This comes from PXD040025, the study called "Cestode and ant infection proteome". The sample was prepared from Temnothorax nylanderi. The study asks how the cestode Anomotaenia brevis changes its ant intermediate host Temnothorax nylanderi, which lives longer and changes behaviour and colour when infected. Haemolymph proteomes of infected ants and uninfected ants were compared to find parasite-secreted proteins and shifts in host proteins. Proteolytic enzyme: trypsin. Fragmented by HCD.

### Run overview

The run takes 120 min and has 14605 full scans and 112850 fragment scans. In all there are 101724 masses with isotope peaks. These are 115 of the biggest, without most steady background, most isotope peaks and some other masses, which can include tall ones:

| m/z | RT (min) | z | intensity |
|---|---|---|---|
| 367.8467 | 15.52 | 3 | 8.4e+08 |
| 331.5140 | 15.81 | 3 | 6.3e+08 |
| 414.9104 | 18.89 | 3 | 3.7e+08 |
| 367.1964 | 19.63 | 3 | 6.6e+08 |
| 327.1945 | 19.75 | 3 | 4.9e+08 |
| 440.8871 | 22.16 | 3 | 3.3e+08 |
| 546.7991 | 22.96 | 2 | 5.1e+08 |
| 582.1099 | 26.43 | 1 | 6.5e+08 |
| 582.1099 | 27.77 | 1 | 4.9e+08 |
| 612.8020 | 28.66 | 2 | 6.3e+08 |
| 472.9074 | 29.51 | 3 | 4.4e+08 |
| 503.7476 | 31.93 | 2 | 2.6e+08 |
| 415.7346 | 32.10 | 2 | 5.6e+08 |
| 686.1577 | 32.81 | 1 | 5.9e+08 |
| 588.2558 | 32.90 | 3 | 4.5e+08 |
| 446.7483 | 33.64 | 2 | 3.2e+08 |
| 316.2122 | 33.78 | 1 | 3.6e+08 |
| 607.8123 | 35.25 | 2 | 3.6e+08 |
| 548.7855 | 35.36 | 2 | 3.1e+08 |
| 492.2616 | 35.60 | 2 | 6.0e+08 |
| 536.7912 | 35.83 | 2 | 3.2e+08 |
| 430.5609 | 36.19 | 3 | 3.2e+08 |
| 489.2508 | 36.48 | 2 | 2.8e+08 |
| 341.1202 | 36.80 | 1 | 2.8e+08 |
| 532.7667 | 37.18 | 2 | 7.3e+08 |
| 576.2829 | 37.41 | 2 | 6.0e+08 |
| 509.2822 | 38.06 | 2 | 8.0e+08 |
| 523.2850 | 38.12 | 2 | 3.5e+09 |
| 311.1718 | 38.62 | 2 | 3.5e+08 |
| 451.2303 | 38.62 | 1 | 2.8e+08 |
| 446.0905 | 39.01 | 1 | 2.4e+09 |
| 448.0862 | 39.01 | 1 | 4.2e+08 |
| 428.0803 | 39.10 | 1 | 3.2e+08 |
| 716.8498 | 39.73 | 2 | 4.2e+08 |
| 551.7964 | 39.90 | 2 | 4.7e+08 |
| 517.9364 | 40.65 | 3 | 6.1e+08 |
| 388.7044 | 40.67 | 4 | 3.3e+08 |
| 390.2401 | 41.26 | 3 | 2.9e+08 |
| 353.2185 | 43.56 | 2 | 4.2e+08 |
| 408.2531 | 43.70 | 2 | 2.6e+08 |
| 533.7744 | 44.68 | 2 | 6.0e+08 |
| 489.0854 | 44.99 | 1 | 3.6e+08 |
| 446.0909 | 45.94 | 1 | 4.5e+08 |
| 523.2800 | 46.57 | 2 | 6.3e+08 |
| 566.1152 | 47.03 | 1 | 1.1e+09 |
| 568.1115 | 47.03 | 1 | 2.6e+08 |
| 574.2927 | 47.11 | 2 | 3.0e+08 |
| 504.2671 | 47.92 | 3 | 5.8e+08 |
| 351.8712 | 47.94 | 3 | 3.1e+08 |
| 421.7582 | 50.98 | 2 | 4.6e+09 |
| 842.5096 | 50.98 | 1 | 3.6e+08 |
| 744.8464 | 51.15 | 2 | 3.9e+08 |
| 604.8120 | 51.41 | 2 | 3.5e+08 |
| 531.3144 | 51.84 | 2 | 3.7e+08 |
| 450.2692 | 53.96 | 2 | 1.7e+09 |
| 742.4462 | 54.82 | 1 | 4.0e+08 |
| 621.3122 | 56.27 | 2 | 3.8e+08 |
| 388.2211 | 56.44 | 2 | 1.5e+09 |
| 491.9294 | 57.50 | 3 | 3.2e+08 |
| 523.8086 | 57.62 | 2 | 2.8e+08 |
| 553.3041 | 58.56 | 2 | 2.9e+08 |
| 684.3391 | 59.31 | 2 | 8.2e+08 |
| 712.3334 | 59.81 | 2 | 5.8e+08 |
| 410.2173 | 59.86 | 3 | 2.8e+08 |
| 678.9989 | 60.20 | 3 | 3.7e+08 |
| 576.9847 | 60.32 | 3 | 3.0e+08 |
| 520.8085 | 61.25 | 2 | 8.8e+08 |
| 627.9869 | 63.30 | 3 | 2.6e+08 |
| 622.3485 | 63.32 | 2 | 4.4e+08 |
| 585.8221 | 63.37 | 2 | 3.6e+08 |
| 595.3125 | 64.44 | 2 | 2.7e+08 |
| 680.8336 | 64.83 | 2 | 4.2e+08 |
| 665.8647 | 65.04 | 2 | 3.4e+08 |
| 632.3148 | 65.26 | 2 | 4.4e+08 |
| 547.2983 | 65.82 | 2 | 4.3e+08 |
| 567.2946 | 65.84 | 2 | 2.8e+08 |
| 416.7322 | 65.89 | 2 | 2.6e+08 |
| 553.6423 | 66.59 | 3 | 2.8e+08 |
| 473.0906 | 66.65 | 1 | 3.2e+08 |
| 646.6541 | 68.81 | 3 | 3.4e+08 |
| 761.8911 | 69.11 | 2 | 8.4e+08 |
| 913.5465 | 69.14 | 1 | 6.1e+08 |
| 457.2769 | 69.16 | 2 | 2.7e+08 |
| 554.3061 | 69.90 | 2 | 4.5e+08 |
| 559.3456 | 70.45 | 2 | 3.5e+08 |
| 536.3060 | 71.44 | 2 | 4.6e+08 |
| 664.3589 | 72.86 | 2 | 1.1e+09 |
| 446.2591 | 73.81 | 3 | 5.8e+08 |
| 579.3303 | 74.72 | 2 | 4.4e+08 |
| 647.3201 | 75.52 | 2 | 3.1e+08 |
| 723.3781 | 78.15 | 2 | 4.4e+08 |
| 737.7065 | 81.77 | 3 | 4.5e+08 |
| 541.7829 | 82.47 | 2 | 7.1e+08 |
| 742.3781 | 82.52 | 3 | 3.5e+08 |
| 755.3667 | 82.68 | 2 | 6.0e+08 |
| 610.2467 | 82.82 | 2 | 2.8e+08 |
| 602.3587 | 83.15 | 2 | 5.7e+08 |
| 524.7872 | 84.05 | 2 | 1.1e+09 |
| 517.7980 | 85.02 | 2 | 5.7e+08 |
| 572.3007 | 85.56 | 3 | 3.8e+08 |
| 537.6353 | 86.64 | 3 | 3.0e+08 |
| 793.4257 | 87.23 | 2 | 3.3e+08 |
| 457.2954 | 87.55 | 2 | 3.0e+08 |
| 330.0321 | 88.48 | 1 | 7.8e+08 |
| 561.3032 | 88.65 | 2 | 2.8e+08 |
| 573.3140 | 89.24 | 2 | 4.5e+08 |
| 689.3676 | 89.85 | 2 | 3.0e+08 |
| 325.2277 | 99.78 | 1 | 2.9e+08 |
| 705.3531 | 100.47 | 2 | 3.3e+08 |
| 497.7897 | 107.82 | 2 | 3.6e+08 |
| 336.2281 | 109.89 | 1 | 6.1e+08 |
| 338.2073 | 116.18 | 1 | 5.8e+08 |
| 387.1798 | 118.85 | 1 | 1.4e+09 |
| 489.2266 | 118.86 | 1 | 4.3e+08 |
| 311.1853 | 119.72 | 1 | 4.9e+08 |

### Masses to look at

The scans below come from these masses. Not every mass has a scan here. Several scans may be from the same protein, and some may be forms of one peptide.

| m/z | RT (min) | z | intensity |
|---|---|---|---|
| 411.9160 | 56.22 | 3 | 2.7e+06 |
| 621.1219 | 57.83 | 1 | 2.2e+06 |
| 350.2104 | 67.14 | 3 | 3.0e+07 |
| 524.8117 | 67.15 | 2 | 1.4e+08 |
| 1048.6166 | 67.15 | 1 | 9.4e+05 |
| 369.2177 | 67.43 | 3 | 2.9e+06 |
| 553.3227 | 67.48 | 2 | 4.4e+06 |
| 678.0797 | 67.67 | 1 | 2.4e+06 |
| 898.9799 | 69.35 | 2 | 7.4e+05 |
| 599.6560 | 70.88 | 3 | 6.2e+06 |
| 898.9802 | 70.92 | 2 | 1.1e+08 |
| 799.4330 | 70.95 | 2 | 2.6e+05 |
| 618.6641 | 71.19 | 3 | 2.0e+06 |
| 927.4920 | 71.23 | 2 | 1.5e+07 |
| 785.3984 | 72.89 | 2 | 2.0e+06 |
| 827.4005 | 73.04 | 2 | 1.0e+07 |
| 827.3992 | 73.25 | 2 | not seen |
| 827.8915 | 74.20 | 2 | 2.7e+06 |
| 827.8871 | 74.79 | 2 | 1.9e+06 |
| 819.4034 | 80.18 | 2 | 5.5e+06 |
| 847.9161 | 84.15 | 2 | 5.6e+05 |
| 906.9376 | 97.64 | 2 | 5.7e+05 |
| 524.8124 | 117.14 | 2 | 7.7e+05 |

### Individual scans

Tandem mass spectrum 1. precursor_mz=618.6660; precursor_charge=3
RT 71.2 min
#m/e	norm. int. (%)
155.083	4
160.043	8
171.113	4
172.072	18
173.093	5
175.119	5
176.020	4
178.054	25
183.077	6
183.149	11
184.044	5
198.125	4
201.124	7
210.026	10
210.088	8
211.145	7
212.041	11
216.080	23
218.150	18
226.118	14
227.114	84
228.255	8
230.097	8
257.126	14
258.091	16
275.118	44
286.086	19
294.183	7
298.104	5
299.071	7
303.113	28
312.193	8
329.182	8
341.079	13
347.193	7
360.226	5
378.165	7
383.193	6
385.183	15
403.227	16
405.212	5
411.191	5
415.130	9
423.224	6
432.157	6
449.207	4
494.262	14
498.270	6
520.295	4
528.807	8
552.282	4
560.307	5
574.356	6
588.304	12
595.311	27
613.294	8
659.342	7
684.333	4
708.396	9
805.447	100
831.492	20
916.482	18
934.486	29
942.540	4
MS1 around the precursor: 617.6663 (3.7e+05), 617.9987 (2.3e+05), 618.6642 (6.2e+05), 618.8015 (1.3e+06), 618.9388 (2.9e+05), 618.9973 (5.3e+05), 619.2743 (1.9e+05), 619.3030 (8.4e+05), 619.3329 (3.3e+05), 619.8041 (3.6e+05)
Marked peaks:
y8: 831.492
b3: 385.183
b2: 257.126
y10²⁺: 528.807
b5: 613.294
y5: 574.356
b4: 498.270
y3: 360.226
y10-NH3²⁺: 520.295
b6: 684.333
Proposed sequence: [Carbamidomethyl]-AQQLDANPQGSLTLNVK
Estimated probability: 40%
Alternatives: something unlisted, 60%
Source protein: Apolipophorins (DBV15_00558, A0A4S2KSG0, Temnothorax longispinosus), if the peptide is right

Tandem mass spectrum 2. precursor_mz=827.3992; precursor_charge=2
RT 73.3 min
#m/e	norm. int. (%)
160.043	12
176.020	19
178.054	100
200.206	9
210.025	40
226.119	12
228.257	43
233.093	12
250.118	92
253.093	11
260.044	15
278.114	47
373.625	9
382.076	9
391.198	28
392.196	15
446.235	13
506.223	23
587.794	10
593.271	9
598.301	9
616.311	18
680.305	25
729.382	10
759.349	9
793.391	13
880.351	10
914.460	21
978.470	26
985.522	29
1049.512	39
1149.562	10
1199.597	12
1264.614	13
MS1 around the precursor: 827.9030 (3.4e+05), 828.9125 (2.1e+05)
Marked peaks:
a2: 250.118
b2: 278.114
y10: 1049.512
b3: 391.198
y9: 978.470
y6: 680.305
b4: 506.223
y7: 793.391
y4: 446.235
y12-CH4SO: 1199.597
y5: 593.271
Proposed sequence: NYLDVAGQLSM[Oxidation]QNGK
Estimated probability: 99%
Source protein: Apolipophorins (DBV15_00558, A0A4S2KSG0, Temnothorax longispinosus)

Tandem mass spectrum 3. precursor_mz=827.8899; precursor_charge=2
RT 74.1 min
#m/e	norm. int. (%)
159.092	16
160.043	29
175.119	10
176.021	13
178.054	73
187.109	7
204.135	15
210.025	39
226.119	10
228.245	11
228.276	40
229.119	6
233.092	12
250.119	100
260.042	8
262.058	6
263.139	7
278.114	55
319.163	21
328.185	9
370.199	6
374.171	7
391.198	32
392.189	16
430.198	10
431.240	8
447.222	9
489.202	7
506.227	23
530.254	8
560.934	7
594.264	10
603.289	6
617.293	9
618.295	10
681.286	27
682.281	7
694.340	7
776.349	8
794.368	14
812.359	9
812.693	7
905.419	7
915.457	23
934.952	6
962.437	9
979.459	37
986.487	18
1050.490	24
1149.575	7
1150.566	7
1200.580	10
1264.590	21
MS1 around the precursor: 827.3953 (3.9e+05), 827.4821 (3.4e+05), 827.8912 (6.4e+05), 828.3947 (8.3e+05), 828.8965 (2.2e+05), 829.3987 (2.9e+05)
Compared with scan 2, the neutral mass is about 0.98 Da heavier. The peaks in common include scan 2's b2, b3 and b4. Moved by the same mass: that scan's y4 to 447.222, y5 to 594.264, y6 to 681.286, y7 to 794.368, y9 to 979.459.
Marked peaks:
a2: 250.119
b2: 278.114
y9: 979.459
b3: 391.198
y6: 681.286
y10: 1050.490
y9-CH4SO: 915.457
b4: 506.227
y12: 1264.590
y3: 319.163
y2: 204.135
y7: 794.368
y4-NH3: 430.198
y5: 594.264
y4: 447.222
y6-CH4SO: 617.293
y9-NH3: 962.437
y7-H2O: 776.349
b4-NH3: 489.202
b3-NH3: 374.171
y2-NH3: 187.109
y8-NH3: 905.419
y11: 1149.575
int. LD: 229.119
Proposed sequence: NYLDVAGQLSM[Oxidation]QN[Deamidated]GK
Estimated probability: 99%
Source protein: Apolipophorins (DBV15_00558, A0A4S2KSG0, Temnothorax longispinosus)

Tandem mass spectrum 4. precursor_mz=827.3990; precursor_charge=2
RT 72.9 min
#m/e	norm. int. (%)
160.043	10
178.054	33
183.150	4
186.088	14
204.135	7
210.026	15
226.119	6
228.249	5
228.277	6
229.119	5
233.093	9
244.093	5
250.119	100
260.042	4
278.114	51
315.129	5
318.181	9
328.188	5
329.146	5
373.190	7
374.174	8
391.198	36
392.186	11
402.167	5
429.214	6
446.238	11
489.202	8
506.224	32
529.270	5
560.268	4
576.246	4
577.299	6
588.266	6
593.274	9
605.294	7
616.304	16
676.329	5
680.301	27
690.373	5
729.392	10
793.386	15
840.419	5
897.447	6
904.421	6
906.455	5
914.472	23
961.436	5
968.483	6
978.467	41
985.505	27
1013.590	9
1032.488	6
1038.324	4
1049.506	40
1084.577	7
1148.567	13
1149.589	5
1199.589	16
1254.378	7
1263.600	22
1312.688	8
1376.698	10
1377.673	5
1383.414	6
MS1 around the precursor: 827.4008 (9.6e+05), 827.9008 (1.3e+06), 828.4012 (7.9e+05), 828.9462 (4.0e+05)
Same precursor as scan 2 and at about the same time. Recurring here: that scan's b3, b4, y4, y5, y6, y7, y9 and y10.
Marked peaks:
a2: 250.119
b2: 278.114
y9: 978.467
y10: 1049.506
b3: 391.198
b4: 506.224
y6: 680.301
y10-CH4SO: 985.505
y9-CH4SO: 914.472
y12: 1263.600
y6-CH4SO: 616.304
y7: 793.386
int. GQ: 186.088
y11: 1148.567
y4: 446.238
y7-CH4SO: 729.392
y13: 1376.698
y3: 318.181
y5: 593.274
b4-NH3: 489.202
y13-CH4SO: 1312.688
b3-NH3: 374.174
b5: 605.294
b3-H2O: 373.190
y2: 204.135
y11-CH4SO: 1084.577
y4-NH3: 429.214
y10-NH3: 1032.488
y8-NH3: 904.421
b5-NH3: 588.266
a5: 577.299
int. LDV: 328.188
b6: 676.329
y5-CH4SO: 529.270
int. LD: 229.119
y9-NH3: 961.436
y5-NH3: 576.246
Proposed sequence: NYLDVAGQLSM[Oxidation]QNGK
Estimated probability: 99%
Source protein: Apolipophorins (DBV15_00558, A0A4S2KSG0, Temnothorax longispinosus)

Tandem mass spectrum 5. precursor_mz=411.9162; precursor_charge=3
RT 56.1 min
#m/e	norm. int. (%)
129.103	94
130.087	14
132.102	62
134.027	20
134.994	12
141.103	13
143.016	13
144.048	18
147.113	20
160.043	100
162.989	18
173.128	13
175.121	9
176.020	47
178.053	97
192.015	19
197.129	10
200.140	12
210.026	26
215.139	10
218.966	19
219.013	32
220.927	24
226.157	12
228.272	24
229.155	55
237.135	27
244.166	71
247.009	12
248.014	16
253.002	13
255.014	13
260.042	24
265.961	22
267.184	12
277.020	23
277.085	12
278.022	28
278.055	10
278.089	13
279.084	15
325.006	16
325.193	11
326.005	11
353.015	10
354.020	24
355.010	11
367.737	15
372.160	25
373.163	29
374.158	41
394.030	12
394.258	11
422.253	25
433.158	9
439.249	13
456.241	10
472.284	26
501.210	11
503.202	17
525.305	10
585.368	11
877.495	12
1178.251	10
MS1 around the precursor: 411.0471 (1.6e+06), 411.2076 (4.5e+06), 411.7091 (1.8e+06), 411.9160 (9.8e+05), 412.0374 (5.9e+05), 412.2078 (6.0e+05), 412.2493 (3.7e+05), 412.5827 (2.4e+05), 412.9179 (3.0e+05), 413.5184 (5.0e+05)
Marked peaks:
y1-H2O: 129.103
y2: 244.166
y4: 472.284
b4: 422.253
y1: 147.113
y1-NH3: 130.087
b8²⁺: 439.249
y2-H2O: 226.157
b8: 877.495
b3-H2O: 267.184
b6²⁺: 325.193
a4: 394.258
y5: 585.368
Proposed sequence: GKVHLNIDLPK
Estimated probability: 90%
Source protein: Apolipophorins (DBV15_00558, A0A4S2KSG0, Temnothorax longispinosus)

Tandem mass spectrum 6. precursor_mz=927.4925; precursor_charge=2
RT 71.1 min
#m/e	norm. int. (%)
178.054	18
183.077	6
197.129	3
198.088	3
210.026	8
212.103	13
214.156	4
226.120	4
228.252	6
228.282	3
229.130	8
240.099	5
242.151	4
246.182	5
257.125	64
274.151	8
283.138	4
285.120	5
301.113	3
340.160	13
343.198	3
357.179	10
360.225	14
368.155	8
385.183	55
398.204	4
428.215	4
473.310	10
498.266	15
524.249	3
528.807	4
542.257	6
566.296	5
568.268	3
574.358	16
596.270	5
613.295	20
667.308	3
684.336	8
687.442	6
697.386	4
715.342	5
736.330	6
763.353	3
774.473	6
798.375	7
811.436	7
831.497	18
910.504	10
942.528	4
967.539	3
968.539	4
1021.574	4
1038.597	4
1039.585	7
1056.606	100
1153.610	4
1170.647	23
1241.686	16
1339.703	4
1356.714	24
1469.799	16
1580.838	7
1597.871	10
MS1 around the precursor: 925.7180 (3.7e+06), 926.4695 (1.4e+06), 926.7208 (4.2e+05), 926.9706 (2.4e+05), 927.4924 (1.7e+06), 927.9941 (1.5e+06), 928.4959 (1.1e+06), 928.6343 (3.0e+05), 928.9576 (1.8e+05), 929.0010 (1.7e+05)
Marked peaks:
y10: 1056.606
b2: 257.125
b3: 385.183
y13: 1356.714
y11: 1170.647
b5: 613.295
y8: 831.497
y5: 574.358
y12: 1241.686
y14: 1469.799
b4: 498.266
y3: 360.225
int. NP: 212.103
int. NPQ: 340.160
y4: 473.310
y15: 1597.871
int. QLD: 357.179
b3-NH3: 368.155
b6: 684.336
a2: 229.130
b7: 798.375
y15-NH3: 1580.838
y10-NH3: 1039.585
y6: 687.442
y7: 774.473
b2-NH3: 240.099
y2: 246.182
b5-NH3: 596.270
int. PQ: 226.120
int. QL: 242.151
y9-NH3: 942.528
int. QLDA: 428.215
y10-H2O: 1038.597
int. QL-CO: 214.156
y10²⁺: 528.807
int. ANP: 283.138
y3-NH3: 343.198
b6-NH3: 667.308
int. DAN: 301.113
Proposed sequence: [Carbamidomethyl]-AQQLDANPQGSLTLNVK
Estimated probability: 65%
Alternatives: something unlisted, 35%
Source protein: Apolipophorins (DBV15_00558, A0A4S2KSG0, Temnothorax longispinosus), if the peptide is right

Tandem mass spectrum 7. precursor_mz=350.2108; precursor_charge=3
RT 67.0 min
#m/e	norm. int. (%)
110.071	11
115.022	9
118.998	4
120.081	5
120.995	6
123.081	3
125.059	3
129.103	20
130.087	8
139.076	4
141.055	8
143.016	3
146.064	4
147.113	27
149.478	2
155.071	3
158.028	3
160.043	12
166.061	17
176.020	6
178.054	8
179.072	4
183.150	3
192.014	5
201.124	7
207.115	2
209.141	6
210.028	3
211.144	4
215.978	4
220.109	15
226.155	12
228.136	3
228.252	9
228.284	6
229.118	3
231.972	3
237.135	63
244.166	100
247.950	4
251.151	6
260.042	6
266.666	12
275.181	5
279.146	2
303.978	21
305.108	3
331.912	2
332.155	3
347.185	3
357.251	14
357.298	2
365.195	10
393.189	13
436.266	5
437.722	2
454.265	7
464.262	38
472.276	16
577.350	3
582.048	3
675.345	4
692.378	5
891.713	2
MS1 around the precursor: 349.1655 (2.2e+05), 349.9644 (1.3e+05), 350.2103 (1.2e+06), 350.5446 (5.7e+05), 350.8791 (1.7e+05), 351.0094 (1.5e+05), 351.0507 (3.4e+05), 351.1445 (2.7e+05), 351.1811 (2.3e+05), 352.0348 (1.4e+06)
Against scan 5, this peptide measures about 185.12 Da lighter. Recurring here: scan 5's y1, y2 and y4. Shifted by that mass: scan 5's b4 to 237.135 (b2 here), b8 to 692.378 (b6 here).
Marked peaks:
y2: 244.166
b2: 237.135
b4: 464.262
y1: 147.113
y1-H2O: 129.103
y4: 472.276
y3: 357.251
y2-H2O: 226.155
Imm-H: 110.071
int. HLN: 365.195
y1-NH3: 130.087
int. ID-CO: 201.124
y4-H2O: 454.265
a2: 209.141
int. HL: 251.151
a4: 436.266
b6: 692.378
int. LP: 211.144
b6-NH3: 675.345
b5: 577.350
int. LP-CO: 183.150
int. LN: 228.136
int. ID: 229.118
Proposed sequence: VHLNIDLPK
Estimated probability: 99%
Source protein: Apolipophorins (DBV15_00558, A0A4S2KSG0, Temnothorax longispinosus)

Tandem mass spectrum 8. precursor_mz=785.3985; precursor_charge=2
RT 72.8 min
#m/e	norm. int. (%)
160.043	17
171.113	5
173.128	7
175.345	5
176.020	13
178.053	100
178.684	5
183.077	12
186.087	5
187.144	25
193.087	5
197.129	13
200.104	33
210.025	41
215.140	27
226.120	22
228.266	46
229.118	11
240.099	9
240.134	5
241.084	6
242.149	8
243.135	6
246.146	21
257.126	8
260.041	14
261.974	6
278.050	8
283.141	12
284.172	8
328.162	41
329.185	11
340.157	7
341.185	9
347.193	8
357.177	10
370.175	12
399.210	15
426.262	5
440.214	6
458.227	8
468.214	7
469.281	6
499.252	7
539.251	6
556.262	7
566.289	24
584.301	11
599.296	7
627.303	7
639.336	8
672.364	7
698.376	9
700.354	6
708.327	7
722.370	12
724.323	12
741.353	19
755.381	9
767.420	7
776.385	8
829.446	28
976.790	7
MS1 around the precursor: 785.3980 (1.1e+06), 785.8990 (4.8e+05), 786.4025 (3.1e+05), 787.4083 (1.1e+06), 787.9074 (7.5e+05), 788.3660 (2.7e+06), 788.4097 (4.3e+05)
Marked peaks:
b3: 328.162
b2: 200.104
y8: 829.446
y2: 246.146
b7: 741.353
b2-NH3: 183.077
b7-NH3: 724.323
int. ANP: 283.141
int. PQGS: 370.175
int. PQGSLT: 584.301
y3-H2O: 329.185
y2-NH3: 229.118
int. QLD: 357.177
parent-H2O²⁺: 776.385
y3: 347.193
b6: 627.303
b5: 556.262
b5-NH3: 539.251
Proposed sequence: AQQLDANPQGSLTLN
Estimated probability: 99%
Source protein: Apolipophorins (DBV15_00558, A0A4S2KSG0, Temnothorax longispinosus)

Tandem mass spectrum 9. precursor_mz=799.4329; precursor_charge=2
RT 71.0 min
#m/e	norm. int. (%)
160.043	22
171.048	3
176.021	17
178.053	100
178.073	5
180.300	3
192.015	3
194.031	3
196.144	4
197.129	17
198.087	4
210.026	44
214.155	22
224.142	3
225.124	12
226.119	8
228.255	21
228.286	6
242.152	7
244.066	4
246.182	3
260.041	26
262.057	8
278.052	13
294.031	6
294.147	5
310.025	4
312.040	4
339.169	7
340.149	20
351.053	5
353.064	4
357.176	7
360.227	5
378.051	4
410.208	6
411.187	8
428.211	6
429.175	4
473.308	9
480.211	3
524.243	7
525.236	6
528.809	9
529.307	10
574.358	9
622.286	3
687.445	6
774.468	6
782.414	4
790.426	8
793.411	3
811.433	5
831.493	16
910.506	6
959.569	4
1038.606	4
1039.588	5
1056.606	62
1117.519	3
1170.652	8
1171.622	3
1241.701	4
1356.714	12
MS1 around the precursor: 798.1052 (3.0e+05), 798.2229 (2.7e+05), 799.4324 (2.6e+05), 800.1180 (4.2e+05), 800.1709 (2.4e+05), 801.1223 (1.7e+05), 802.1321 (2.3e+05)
Marked peaks:
y10: 1056.606
a2: 214.155
b3-NH3: 340.149
y8: 831.493
b2-NH3: 225.124
y13: 1356.714
y10²⁺ M+1: 529.307
y4: 473.308
y10²⁺: 528.809
y5: 574.358
y11: 1170.652
int. PQ: 226.119
b4-NH3: 411.187
parent-H2O²⁺: 790.426
b5-H2O: 524.243
b3-H2O: 339.169
b3: 357.176
b2: 242.152
y6: 687.445
b5-NH3: 525.236
b4-H2O: 410.208
y7: 774.468
b4: 428.211
y3: 360.227
y10-NH3: 1039.588
y12: 1241.701
y10-H2O: 1038.606
y9: 959.569
b6-NH3: 622.286
y2: 246.182
b2-H2O: 224.142
Proposed sequence: QLDANPQGSLTLNVK
Estimated probability: 99%
Source protein: Apolipophorins (DBV15_00558, A0A4S2KSG0, Temnothorax longispinosus)

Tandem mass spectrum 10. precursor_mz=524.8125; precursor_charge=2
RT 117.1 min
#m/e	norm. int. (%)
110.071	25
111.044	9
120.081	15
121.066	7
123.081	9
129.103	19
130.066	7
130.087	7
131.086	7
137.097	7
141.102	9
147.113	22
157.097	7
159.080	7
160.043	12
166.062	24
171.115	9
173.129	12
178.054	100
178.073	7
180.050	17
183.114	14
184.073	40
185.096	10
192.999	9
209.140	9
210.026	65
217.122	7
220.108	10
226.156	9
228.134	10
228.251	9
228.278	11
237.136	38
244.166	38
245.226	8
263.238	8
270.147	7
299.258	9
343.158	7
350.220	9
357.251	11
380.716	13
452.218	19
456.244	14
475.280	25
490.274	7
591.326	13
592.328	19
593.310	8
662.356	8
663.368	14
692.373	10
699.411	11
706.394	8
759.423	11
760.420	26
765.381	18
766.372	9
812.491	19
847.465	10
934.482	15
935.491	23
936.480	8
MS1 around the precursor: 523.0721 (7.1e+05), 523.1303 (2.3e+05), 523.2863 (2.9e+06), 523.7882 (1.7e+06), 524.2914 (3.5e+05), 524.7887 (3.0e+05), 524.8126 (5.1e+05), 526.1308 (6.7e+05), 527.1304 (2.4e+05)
Same neutral mass as scan 7, at another charge, but 50 min later. The peaks in common include scan 7's b2, b6, y1, y2 and y3.
Marked peaks:
y2: 244.166
b2: 237.136
Imm-H: 110.071
y8²⁺: 475.280
y1: 147.113
y1-H2O: 129.103
y7: 812.491
int. LNID: 456.244
y6: 699.411
y3: 357.251
b6: 692.373
a2: 209.140
b3: 350.220
y2-H2O: 226.156
y1-NH3: 130.087
Proposed sequence: VHLNIDLPK
Estimated probability: 99%
Source protein: Apolipophorins (DBV15_00558, A0A4S2KSG0, Temnothorax longispinosus)

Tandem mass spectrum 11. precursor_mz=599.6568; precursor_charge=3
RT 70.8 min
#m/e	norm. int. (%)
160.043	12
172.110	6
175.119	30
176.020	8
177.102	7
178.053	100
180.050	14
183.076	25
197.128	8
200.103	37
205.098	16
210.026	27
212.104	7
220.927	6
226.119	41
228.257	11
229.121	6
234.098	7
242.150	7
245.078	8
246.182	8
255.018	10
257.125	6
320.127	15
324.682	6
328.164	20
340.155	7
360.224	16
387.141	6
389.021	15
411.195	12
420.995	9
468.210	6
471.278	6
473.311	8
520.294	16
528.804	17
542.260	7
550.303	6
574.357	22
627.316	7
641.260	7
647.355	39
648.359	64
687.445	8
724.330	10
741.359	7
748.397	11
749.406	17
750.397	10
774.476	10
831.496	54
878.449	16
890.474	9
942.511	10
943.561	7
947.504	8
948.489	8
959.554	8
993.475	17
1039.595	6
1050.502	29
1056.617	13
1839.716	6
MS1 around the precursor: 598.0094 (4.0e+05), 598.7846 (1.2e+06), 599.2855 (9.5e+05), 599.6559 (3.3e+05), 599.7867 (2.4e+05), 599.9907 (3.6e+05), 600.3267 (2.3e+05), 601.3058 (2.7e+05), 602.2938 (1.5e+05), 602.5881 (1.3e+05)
Relative to scan 9, this peptide measures about 199.10 Da heavier. Recurring here: that scan's y4, y5, y6, y7, y8, y9, y10 and y10²⁺. Moved by the same mass: that scan's b4 to 627.316 (b6 here).
Marked peaks:
y8: 831.496
b2: 200.103
b2-NH3: 183.076
y5: 574.357
b3: 328.164
y10²⁺: 528.804
y3: 360.224
y10-NH3²⁺: 520.294
y10: 1056.617
y7: 774.476
b7-NH3: 724.330
y2: 246.182
y6: 687.445
y4: 473.311
y9: 959.554
b7: 741.359
b6: 627.316
y10-NH3: 1039.595
y9-H2O²⁺: 471.278
a2: 172.110
Proposed sequence: AQQLDANPQGSLTLNVK
Estimated probability: 99%
Source protein: Apolipophorins (DBV15_00558, A0A4S2KSG0, Temnothorax longispinosus)
Looks chimeric with: FGDETPFIDR (2+, m/z 598.78): y1 175.119, b2 205.098, b3 320.127, y4 550.303, y5 647.355, y6 748.397

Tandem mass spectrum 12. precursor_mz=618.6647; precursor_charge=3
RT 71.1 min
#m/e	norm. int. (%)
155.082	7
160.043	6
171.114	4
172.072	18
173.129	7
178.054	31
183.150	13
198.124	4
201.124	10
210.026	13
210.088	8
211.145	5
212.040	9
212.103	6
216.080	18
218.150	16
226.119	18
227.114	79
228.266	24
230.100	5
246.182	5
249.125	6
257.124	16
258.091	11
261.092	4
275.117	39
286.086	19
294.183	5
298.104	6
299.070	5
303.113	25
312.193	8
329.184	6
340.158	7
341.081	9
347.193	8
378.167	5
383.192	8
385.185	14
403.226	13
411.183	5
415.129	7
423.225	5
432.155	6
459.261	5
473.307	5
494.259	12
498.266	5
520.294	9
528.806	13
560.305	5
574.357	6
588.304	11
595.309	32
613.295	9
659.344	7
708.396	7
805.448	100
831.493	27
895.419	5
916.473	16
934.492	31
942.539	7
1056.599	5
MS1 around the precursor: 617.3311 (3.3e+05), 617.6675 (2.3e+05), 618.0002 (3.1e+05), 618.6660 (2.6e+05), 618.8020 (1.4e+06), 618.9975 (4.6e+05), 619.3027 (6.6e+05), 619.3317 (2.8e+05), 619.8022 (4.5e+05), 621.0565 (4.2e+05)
Marked peaks:
y8: 831.493
b2: 257.124
b3: 385.185
y10²⁺: 528.806
b5: 613.295
y10-NH3²⁺: 520.294
y9-NH3: 942.539
y5: 574.357
y2: 246.182
y4: 473.307
b4: 498.266
b8: 895.419
y10: 1056.599
Proposed sequence: [Carbamidomethyl]-AQQLDANPQGSLTLNVK
Estimated probability: 40%
Alternatives: something unlisted, 60%
Source protein: Apolipophorins (DBV15_00558, A0A4S2KSG0, Temnothorax longispinosus), if the peptide is right

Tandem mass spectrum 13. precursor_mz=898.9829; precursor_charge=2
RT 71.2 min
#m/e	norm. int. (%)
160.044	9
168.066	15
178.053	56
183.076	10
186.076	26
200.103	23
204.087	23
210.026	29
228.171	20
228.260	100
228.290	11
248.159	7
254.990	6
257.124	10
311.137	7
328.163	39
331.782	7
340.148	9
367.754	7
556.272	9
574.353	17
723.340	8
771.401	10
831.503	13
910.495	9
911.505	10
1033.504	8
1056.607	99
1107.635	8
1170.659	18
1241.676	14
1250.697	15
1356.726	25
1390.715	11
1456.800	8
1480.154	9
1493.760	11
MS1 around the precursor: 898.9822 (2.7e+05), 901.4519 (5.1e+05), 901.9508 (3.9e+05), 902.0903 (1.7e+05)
The same neutral mass as scan 11, at another charge and at about the same time. The peaks in common include scan 11's b2, b3, y5, y8 and y10.
Marked peaks:
y10: 1056.607
b3: 328.163
y13: 1356.726
b2: 200.103
y2-H2O: 228.171
y11: 1170.659
y5: 574.353
y12: 1241.676
y8: 831.503
b2-NH3: 183.076
b5: 556.272
b7-H2O: 723.340
b3-NH3: 311.137
Proposed sequence: AQQLDANPQGSLTLNVK
Estimated probability: 99%
Source protein: Apolipophorins (DBV15_00558, A0A4S2KSG0, Temnothorax longispinosus)

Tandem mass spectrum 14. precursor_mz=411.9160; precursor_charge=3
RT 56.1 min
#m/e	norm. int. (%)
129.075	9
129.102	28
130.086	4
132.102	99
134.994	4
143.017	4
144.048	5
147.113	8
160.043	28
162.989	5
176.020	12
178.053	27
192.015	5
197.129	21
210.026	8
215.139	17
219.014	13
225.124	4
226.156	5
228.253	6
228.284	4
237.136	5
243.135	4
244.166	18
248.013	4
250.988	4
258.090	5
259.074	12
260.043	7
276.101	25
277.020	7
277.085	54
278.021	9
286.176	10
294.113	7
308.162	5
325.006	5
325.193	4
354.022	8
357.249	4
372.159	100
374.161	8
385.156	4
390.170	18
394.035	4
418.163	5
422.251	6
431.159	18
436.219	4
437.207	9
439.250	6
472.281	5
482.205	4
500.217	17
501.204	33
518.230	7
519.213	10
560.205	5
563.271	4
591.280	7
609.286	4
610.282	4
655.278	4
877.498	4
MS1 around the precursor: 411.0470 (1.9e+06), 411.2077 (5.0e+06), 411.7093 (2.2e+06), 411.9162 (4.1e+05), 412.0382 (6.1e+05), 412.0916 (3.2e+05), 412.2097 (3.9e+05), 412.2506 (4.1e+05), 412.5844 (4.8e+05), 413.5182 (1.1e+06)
The same precursor as scan 5 and at about the same time. Recurring here: scan 5's b4, b6²⁺, b8, b8²⁺, y1, y2 and y4.
Marked peaks:
y1-H2O: 129.102
y2: 244.166
y1: 147.113
b8²⁺: 439.250
b4: 422.251
y2-H2O: 226.156
y4: 472.281
b8: 877.498
b6²⁺: 325.193
y3: 357.249
y1-NH3: 130.086
Proposed sequence: GKVHLNIDLPK
Estimated probability: 90%
Source protein: Apolipophorins (DBV15_00558, A0A4S2KSG0, Temnothorax longispinosus)

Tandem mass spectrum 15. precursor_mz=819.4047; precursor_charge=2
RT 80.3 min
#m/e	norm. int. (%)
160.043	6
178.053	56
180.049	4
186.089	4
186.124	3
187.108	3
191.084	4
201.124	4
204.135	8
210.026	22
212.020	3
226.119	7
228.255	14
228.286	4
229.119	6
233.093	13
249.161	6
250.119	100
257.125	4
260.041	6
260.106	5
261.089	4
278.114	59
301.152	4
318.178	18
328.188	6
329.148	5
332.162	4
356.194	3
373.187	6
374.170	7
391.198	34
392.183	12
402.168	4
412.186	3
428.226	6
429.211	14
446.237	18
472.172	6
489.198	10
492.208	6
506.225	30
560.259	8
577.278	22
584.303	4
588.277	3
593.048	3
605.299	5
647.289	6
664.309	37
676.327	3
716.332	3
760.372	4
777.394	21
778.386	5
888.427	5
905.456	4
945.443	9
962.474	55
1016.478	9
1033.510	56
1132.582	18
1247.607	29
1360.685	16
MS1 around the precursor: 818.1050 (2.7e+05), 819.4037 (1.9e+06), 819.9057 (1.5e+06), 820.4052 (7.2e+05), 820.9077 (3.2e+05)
Relative to scan 4, this peptide measures about 15.99 Da lighter. Recurring here: scan 4's b2, b3, b4, b5, b6, y2, y3 and y4. Moved by the same mass: scan 4's y5 to 577.278, y6 to 664.309, y7 to 777.394, y9 to 962.474, y10 to 1033.510.
Marked peaks:
a2: 250.119
b2: 278.114
y10: 1033.510
y9: 962.474
y6: 664.309
b3: 391.198
b4: 506.225
y12: 1247.607
y5: 577.278
y7: 777.394
y4: 446.237
y3: 318.178
y11: 1132.582
y13: 1360.685
y4-NH3: 429.211
int. YLD: 392.183
b4-NH3: 489.198
y9-NH3: 945.443
y10-NH3: 1016.478
y2: 204.135
b3-NH3: 374.170
b3-H2O: 373.187
y6-NH3: 647.289
y4-H2O: 428.226
int. LDV: 328.188
int. LD: 229.119
b5: 605.299
y8-NH3: 888.427
b2-H2O: 260.106
y8: 905.456
y3-NH3: 301.152
y7-NH3: 760.372
int. AGQ: 257.125
int. LS: 201.124
int. GQ: 186.089
int. LSM: 332.162
b2-NH3: 261.089
int. VAGQ: 356.194
y2-NH3: 187.108
b7-NH3: 716.332
b6: 676.327
y2-H2O: 186.124
Proposed sequence: NYLDVAGQLSMQNGK
Estimated probability: 99%
Source protein: Apolipophorins (DBV15_00558, A0A4S2KSG0, Temnothorax longispinosus)

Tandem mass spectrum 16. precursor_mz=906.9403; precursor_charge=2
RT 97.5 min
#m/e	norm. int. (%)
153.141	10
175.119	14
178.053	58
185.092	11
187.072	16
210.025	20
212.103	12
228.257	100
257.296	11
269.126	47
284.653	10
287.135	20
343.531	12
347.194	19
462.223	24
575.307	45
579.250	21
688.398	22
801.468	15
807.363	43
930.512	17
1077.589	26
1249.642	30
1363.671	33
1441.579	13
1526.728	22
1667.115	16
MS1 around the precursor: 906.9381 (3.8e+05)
Marked peaks:
b3-H2O: 269.126
y5: 575.307
y12: 1363.671
y11: 1249.642
y9: 1077.589
y4: 462.223
y13: 1526.728
y6: 688.398
b3: 287.135
y3: 347.194
y8: 930.512
int. DA: 187.072
y7: 801.468
Proposed sequence: GTQYNGDFELLLDAEK
Estimated probability: 99%
Source protein: Apolipophorins (DBV15_00558, A0A4S2KSG0, Temnothorax longispinosus)

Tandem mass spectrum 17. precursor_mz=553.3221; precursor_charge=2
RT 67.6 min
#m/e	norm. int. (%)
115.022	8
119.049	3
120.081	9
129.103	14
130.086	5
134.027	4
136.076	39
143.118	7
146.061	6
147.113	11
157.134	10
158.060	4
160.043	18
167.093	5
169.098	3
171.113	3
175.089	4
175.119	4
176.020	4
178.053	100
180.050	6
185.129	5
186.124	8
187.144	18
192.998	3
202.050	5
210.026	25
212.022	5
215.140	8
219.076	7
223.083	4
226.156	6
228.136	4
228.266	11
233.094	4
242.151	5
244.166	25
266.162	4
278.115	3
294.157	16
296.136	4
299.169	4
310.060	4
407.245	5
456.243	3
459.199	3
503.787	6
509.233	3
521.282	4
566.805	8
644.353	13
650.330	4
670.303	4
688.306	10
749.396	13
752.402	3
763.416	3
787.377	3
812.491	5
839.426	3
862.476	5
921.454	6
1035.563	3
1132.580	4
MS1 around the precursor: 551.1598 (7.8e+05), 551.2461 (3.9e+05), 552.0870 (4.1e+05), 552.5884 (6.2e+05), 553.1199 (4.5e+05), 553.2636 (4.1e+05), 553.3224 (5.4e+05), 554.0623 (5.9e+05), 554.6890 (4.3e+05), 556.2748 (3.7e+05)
Against scan 7, the neutral mass is about 57.02 Da heavier. Shared peaks include that scan's y1 and y2. Moved by the same mass: scan 7's b2 to 294.157, b4 to 521.282, b6 to 749.396.
Marked peaks:
y2: 244.166
b2: 294.157
y1-H2O: 129.103
b6: 749.396
y1: 147.113
y8²⁺: 503.787
y2-H2O: 226.156
y7: 812.491
b3: 407.245
b7: 862.476
y1-NH3: 130.086
b4: 521.282
a2: 266.162
Proposed sequence: VH[Carbamidomethyl]LNIDLPK
Estimated probability: 65%
Alternatives: [Carbamidomethyl]-VHLNIDLPK, 10%; something unlisted, 25%
Positional isomers that this scan does not fully resolve.
Source protein: Apolipophorins (DBV15_00558, A0A4S2KSG0, Temnothorax longispinosus), if the peptide is right

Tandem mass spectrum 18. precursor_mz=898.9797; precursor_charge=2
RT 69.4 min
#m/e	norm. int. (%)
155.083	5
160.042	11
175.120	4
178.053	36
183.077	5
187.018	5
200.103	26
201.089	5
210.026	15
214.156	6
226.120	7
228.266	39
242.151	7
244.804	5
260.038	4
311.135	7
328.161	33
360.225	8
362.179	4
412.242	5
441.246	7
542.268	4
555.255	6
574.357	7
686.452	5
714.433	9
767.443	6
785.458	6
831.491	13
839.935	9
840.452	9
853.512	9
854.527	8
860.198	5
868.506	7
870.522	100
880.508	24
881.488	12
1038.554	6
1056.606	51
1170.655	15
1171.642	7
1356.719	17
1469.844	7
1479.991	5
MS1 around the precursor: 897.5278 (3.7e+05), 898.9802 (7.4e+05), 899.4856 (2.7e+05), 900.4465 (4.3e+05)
Same neutral mass as scan 11, in a different charge state. Shared peaks include scan 11's b2, b3, y3, y5, y8 and y10.
Marked peaks:
y10: 1056.606
b3: 328.161
b2: 200.103
y13: 1356.719
y11: 1170.655
y8: 831.491
y3: 360.225
y5: 574.357
b4: 441.246
b3-NH3: 311.135
b2-NH3: 183.077
Proposed sequence: AQQLDANPQGSLTLNVK
Estimated probability: 99%
Source protein: Apolipophorins (DBV15_00558, A0A4S2KSG0, Temnothorax longispinosus)

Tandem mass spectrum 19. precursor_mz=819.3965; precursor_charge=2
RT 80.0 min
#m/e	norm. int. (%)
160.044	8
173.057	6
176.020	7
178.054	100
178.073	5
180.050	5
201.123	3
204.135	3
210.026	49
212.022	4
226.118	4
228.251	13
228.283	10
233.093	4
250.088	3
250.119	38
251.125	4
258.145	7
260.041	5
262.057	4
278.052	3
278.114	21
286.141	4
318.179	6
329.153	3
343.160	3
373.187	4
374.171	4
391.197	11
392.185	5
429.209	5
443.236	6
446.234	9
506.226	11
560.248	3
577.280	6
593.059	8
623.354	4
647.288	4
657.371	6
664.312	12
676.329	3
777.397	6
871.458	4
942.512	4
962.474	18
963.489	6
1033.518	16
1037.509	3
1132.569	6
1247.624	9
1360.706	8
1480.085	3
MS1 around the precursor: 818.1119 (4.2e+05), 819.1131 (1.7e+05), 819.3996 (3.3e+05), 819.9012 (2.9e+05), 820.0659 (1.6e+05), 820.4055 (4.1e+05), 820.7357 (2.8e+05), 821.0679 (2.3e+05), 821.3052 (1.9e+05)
Same precursor as scan 15 and at about the same time. Shared peaks include scan 15's y5, y6, y7, y9, y10, y11, y12 and y13.
Marked peaks:
a2: 250.119
b2: 278.114
y9: 962.474
y10: 1033.518
y6: 664.312
b3: 391.197
b4: 506.226
y4: 446.234
y12: 1247.624
y13: 1360.706
y11: 1132.569
y7: 777.397
y3: 318.179
y5: 577.280
y4-NH3: 429.209
int. YLD: 392.185
int. DVA: 286.141
y6-NH3: 647.288
b3-NH3: 374.171
b3-H2O: 373.187
int. DVAG: 343.160
y5-NH3: 560.248
b6: 676.329
y2: 204.135
Proposed sequence: NYLDVAGQLSMQNGK
Estimated probability: 90%
Source protein: Apolipophorins (DBV15_00558, A0A4S2KSG0, Temnothorax longispinosus)

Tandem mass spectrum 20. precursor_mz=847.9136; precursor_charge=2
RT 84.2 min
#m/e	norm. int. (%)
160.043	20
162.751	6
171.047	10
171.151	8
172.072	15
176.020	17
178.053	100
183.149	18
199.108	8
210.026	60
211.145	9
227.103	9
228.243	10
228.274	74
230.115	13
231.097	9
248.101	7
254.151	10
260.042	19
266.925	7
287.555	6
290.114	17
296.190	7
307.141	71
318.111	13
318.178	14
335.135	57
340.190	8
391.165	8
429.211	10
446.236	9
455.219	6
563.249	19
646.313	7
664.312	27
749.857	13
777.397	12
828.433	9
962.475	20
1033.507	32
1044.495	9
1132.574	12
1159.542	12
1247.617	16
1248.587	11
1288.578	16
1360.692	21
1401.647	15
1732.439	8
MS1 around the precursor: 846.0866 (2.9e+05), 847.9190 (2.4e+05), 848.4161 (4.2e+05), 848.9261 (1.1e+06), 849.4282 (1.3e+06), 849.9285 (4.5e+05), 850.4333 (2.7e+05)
Relative to scan 15, this peptide measures about 57.02 Da heavier. The peaks in common include that scan's y4, y6, y7, y9, y10, y11, y12 and y13. Shifted by that mass: scan 15's b2 to 335.135, b4 to 563.249.
Marked peaks:
a2: 307.141
b2: 335.135
y10: 1033.507
y6: 664.312
y13: 1360.692
y9: 962.475
b4: 563.249
y12: 1247.617
b1: 172.072
y3: 318.178
b2-NH3: 318.111
y11: 1132.574
y7: 777.397
y4-NH3: 429.211
y4: 446.236
Proposed sequence: [Carbamidomethyl]-NYLDVAGQLSMQNGK
Estimated probability: 80%
Alternatives: something unlisted, 20%
Source protein: Apolipophorins (DBV15_00558, A0A4S2KSG0, Temnothorax longispinosus), if the peptide is right

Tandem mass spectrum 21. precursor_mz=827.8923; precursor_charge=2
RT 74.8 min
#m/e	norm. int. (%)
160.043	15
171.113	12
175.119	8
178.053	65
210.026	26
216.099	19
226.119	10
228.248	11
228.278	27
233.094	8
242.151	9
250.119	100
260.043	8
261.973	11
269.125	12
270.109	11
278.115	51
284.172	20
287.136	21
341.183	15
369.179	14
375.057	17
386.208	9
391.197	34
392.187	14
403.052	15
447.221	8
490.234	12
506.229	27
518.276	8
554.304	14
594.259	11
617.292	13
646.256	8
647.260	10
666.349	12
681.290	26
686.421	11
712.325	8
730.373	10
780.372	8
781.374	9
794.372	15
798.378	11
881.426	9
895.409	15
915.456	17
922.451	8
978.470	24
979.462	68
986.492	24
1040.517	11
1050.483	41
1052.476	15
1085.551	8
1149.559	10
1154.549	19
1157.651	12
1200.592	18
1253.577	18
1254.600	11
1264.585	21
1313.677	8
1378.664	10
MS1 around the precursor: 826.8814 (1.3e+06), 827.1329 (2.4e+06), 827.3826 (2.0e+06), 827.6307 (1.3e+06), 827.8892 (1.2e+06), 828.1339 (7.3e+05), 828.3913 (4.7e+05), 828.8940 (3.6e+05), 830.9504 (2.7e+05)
The same precursor as scan 3. The peaks in common include that scan's y4, y5, y6, y7, y9, y10, y11 and y12.
Marked peaks:
a2: 250.119
y9: 979.462
b2: 278.115
y10: 1050.483
b3: 391.197
b4: 506.229
y6: 681.290
y10-CH4SO: 986.492
y12: 1264.585
y12-CH4SO: 1200.592
y9-CH4SO: 915.456
y7: 794.372
y6-CH4SO: 617.292
y9²⁺: 490.234
y5: 594.259
y7-CH4SO: 730.373
y11: 1149.559
y13-CH4SO: 1313.677
y4: 447.221
Proposed sequence: NYLDVAGQLSM[Oxidation]QN[Deamidated]GK
Estimated probability: 80%
Alternatives: NYLDVAGQLSM[Oxidation]Q[Deamidated]NGK, 15%
Positional isomers that this scan does not fully resolve.
Source protein: Apolipophorins (DBV15_00558, A0A4S2KSG0, Temnothorax longispinosus)

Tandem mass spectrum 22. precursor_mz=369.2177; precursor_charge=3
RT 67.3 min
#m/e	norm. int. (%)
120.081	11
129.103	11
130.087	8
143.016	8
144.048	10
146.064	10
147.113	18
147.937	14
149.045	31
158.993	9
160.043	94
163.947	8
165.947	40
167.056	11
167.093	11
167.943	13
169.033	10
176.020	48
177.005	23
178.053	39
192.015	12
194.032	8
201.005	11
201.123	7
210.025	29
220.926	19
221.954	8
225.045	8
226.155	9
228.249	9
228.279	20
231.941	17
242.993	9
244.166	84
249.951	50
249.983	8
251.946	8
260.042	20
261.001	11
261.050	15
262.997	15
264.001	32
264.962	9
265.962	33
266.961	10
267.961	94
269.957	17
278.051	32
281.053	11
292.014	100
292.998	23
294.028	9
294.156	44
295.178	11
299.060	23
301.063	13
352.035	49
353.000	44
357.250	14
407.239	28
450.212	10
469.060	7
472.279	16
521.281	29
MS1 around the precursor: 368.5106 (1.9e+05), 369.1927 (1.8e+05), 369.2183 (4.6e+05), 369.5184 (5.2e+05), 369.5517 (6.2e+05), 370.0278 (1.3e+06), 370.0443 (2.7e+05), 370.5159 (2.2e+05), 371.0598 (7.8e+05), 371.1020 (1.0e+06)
Marked peaks:
y2: 244.166
b2: 294.156
b4: 521.281
b3: 407.239
y1: 147.113
y4: 472.279
y3: 357.250
a1: 129.103
y2-H2O: 226.155
y1-NH3: 130.087
Proposed sequence: [Carbamidomethyl]-VHLNIDLPK
Estimated probability: 45%
Alternatives: VH[Carbamidomethyl]LNIDLPK, 30%; something unlisted, 25%
Positional isomers that this scan does not fully resolve.
Source protein: Apolipophorins (DBV15_00558, A0A4S2KSG0, Temnothorax longispinosus), if the peptide is right

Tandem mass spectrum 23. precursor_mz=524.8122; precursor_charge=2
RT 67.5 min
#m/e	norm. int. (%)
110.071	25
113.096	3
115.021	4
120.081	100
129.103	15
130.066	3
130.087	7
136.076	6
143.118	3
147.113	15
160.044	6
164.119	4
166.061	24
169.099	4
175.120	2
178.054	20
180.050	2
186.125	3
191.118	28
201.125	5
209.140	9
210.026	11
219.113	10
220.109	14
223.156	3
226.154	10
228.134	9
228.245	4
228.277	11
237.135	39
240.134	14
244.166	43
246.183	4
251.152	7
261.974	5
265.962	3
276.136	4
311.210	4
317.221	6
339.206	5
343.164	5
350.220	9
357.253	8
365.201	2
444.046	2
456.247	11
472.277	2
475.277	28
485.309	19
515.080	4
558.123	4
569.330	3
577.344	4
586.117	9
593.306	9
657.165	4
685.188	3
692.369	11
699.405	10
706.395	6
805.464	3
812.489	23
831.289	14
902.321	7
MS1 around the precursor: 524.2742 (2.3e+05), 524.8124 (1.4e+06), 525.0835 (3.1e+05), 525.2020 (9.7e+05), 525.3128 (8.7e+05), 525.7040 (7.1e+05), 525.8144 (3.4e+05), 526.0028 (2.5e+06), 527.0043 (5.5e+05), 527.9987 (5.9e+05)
Same precursor as scan 10, but 50 min earlier. Shared peaks include scan 10's b3, b6, y1, y2, y3, y6, y7 and y8²⁺.
Marked peaks:
y2: 244.166
b2: 237.135
y8²⁺: 475.277
Imm-H: 110.071
y7: 812.489
y1: 147.113
y1-H2O: 129.103
int. LNID: 456.247
b6: 692.369
y2-H2O: 226.154
y6: 699.405
b3: 350.220
a2: 209.140
y3: 357.253
y1-NH3: 130.087
int. NID: 343.164
b5: 577.344
b7: 805.464
y4: 472.277
Proposed sequence: VHLNIDLPK
Estimated probability: 99%
Source protein: Apolipophorins (DBV15_00558, A0A4S2KSG0, Temnothorax longispinosus)

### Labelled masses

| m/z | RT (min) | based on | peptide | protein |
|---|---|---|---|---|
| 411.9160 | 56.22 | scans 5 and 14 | GKVHLNIDLPK | Apolipophorins (A0A4S2KSG0) |
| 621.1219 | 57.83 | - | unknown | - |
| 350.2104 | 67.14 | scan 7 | VHLNIDLPK | Apolipophorins (A0A4S2KSG0) |
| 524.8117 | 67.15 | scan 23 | VHLNIDLPK | Apolipophorins (A0A4S2KSG0) |
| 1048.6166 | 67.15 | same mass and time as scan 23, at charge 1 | VHLNIDLPK | Apolipophorins (A0A4S2KSG0) |
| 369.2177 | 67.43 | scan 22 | [Carbamidomethyl]-VHLNIDLPK (only a guess) | Apolipophorins (A0A4S2KSG0), if the peptide is right |
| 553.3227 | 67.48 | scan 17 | VH[Carbamidomethyl]LNIDLPK (uncertain) | Apolipophorins (A0A4S2KSG0), if the peptide is right |
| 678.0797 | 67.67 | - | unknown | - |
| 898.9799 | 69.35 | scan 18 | AQQLDANPQGSLTLNVK | Apolipophorins (A0A4S2KSG0) |
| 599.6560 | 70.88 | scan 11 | AQQLDANPQGSLTLNVK | Apolipophorins (A0A4S2KSG0) |
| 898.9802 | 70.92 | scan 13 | AQQLDANPQGSLTLNVK | Apolipophorins (A0A4S2KSG0) |
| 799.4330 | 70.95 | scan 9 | QLDANPQGSLTLNVK | Apolipophorins (A0A4S2KSG0) |
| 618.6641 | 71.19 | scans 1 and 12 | [Carbamidomethyl]-AQQLDANPQGSLTLNVK (only a guess) | Apolipophorins (A0A4S2KSG0), if the peptide is right |
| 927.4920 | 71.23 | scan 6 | [Carbamidomethyl]-AQQLDANPQGSLTLNVK (uncertain) | Apolipophorins (A0A4S2KSG0), if the peptide is right |
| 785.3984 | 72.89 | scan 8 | AQQLDANPQGSLTLN | Apolipophorins (A0A4S2KSG0) |
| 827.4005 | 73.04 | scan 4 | NYLDVAGQLSM[Oxidation]QNGK | Apolipophorins (A0A4S2KSG0) |
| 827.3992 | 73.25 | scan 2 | NYLDVAGQLSM[Oxidation]QNGK | Apolipophorins (A0A4S2KSG0) |
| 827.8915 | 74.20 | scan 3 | NYLDVAGQLSM[Oxidation]QN[Deamidated]GK | Apolipophorins (A0A4S2KSG0) |
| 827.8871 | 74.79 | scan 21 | NYLDVAGQLSM[Oxidation]QN[Deamidated]GK (site uncertain) | Apolipophorins (A0A4S2KSG0) |
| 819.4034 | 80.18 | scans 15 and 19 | NYLDVAGQLSMQNGK | Apolipophorins (A0A4S2KSG0) |
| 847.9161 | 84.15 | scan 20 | [Carbamidomethyl]-NYLDVAGQLSMQNGK (uncertain) | Apolipophorins (A0A4S2KSG0), if the peptide is right |
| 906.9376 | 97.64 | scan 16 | GTQYNGDFELLLDAEK | Apolipophorins (A0A4S2KSG0) |
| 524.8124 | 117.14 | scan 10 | VHLNIDLPK | Apolipophorins (A0A4S2KSG0) |

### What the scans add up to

- Scans 2, 3, 4, 5, 7, 8, 9, 10, 11, 13, 14, 15, 16, 18, 19, 21 and 23: 7 peptides of Apolipophorins (DBV15_00558, A0A4S2KSG0, Temnothorax longispinosus). These scans cover residues 1469-1511 and 1526-1541 of its 3437 residues. Scans 1, 6, 12, 17, 20 and 22 may belong here too.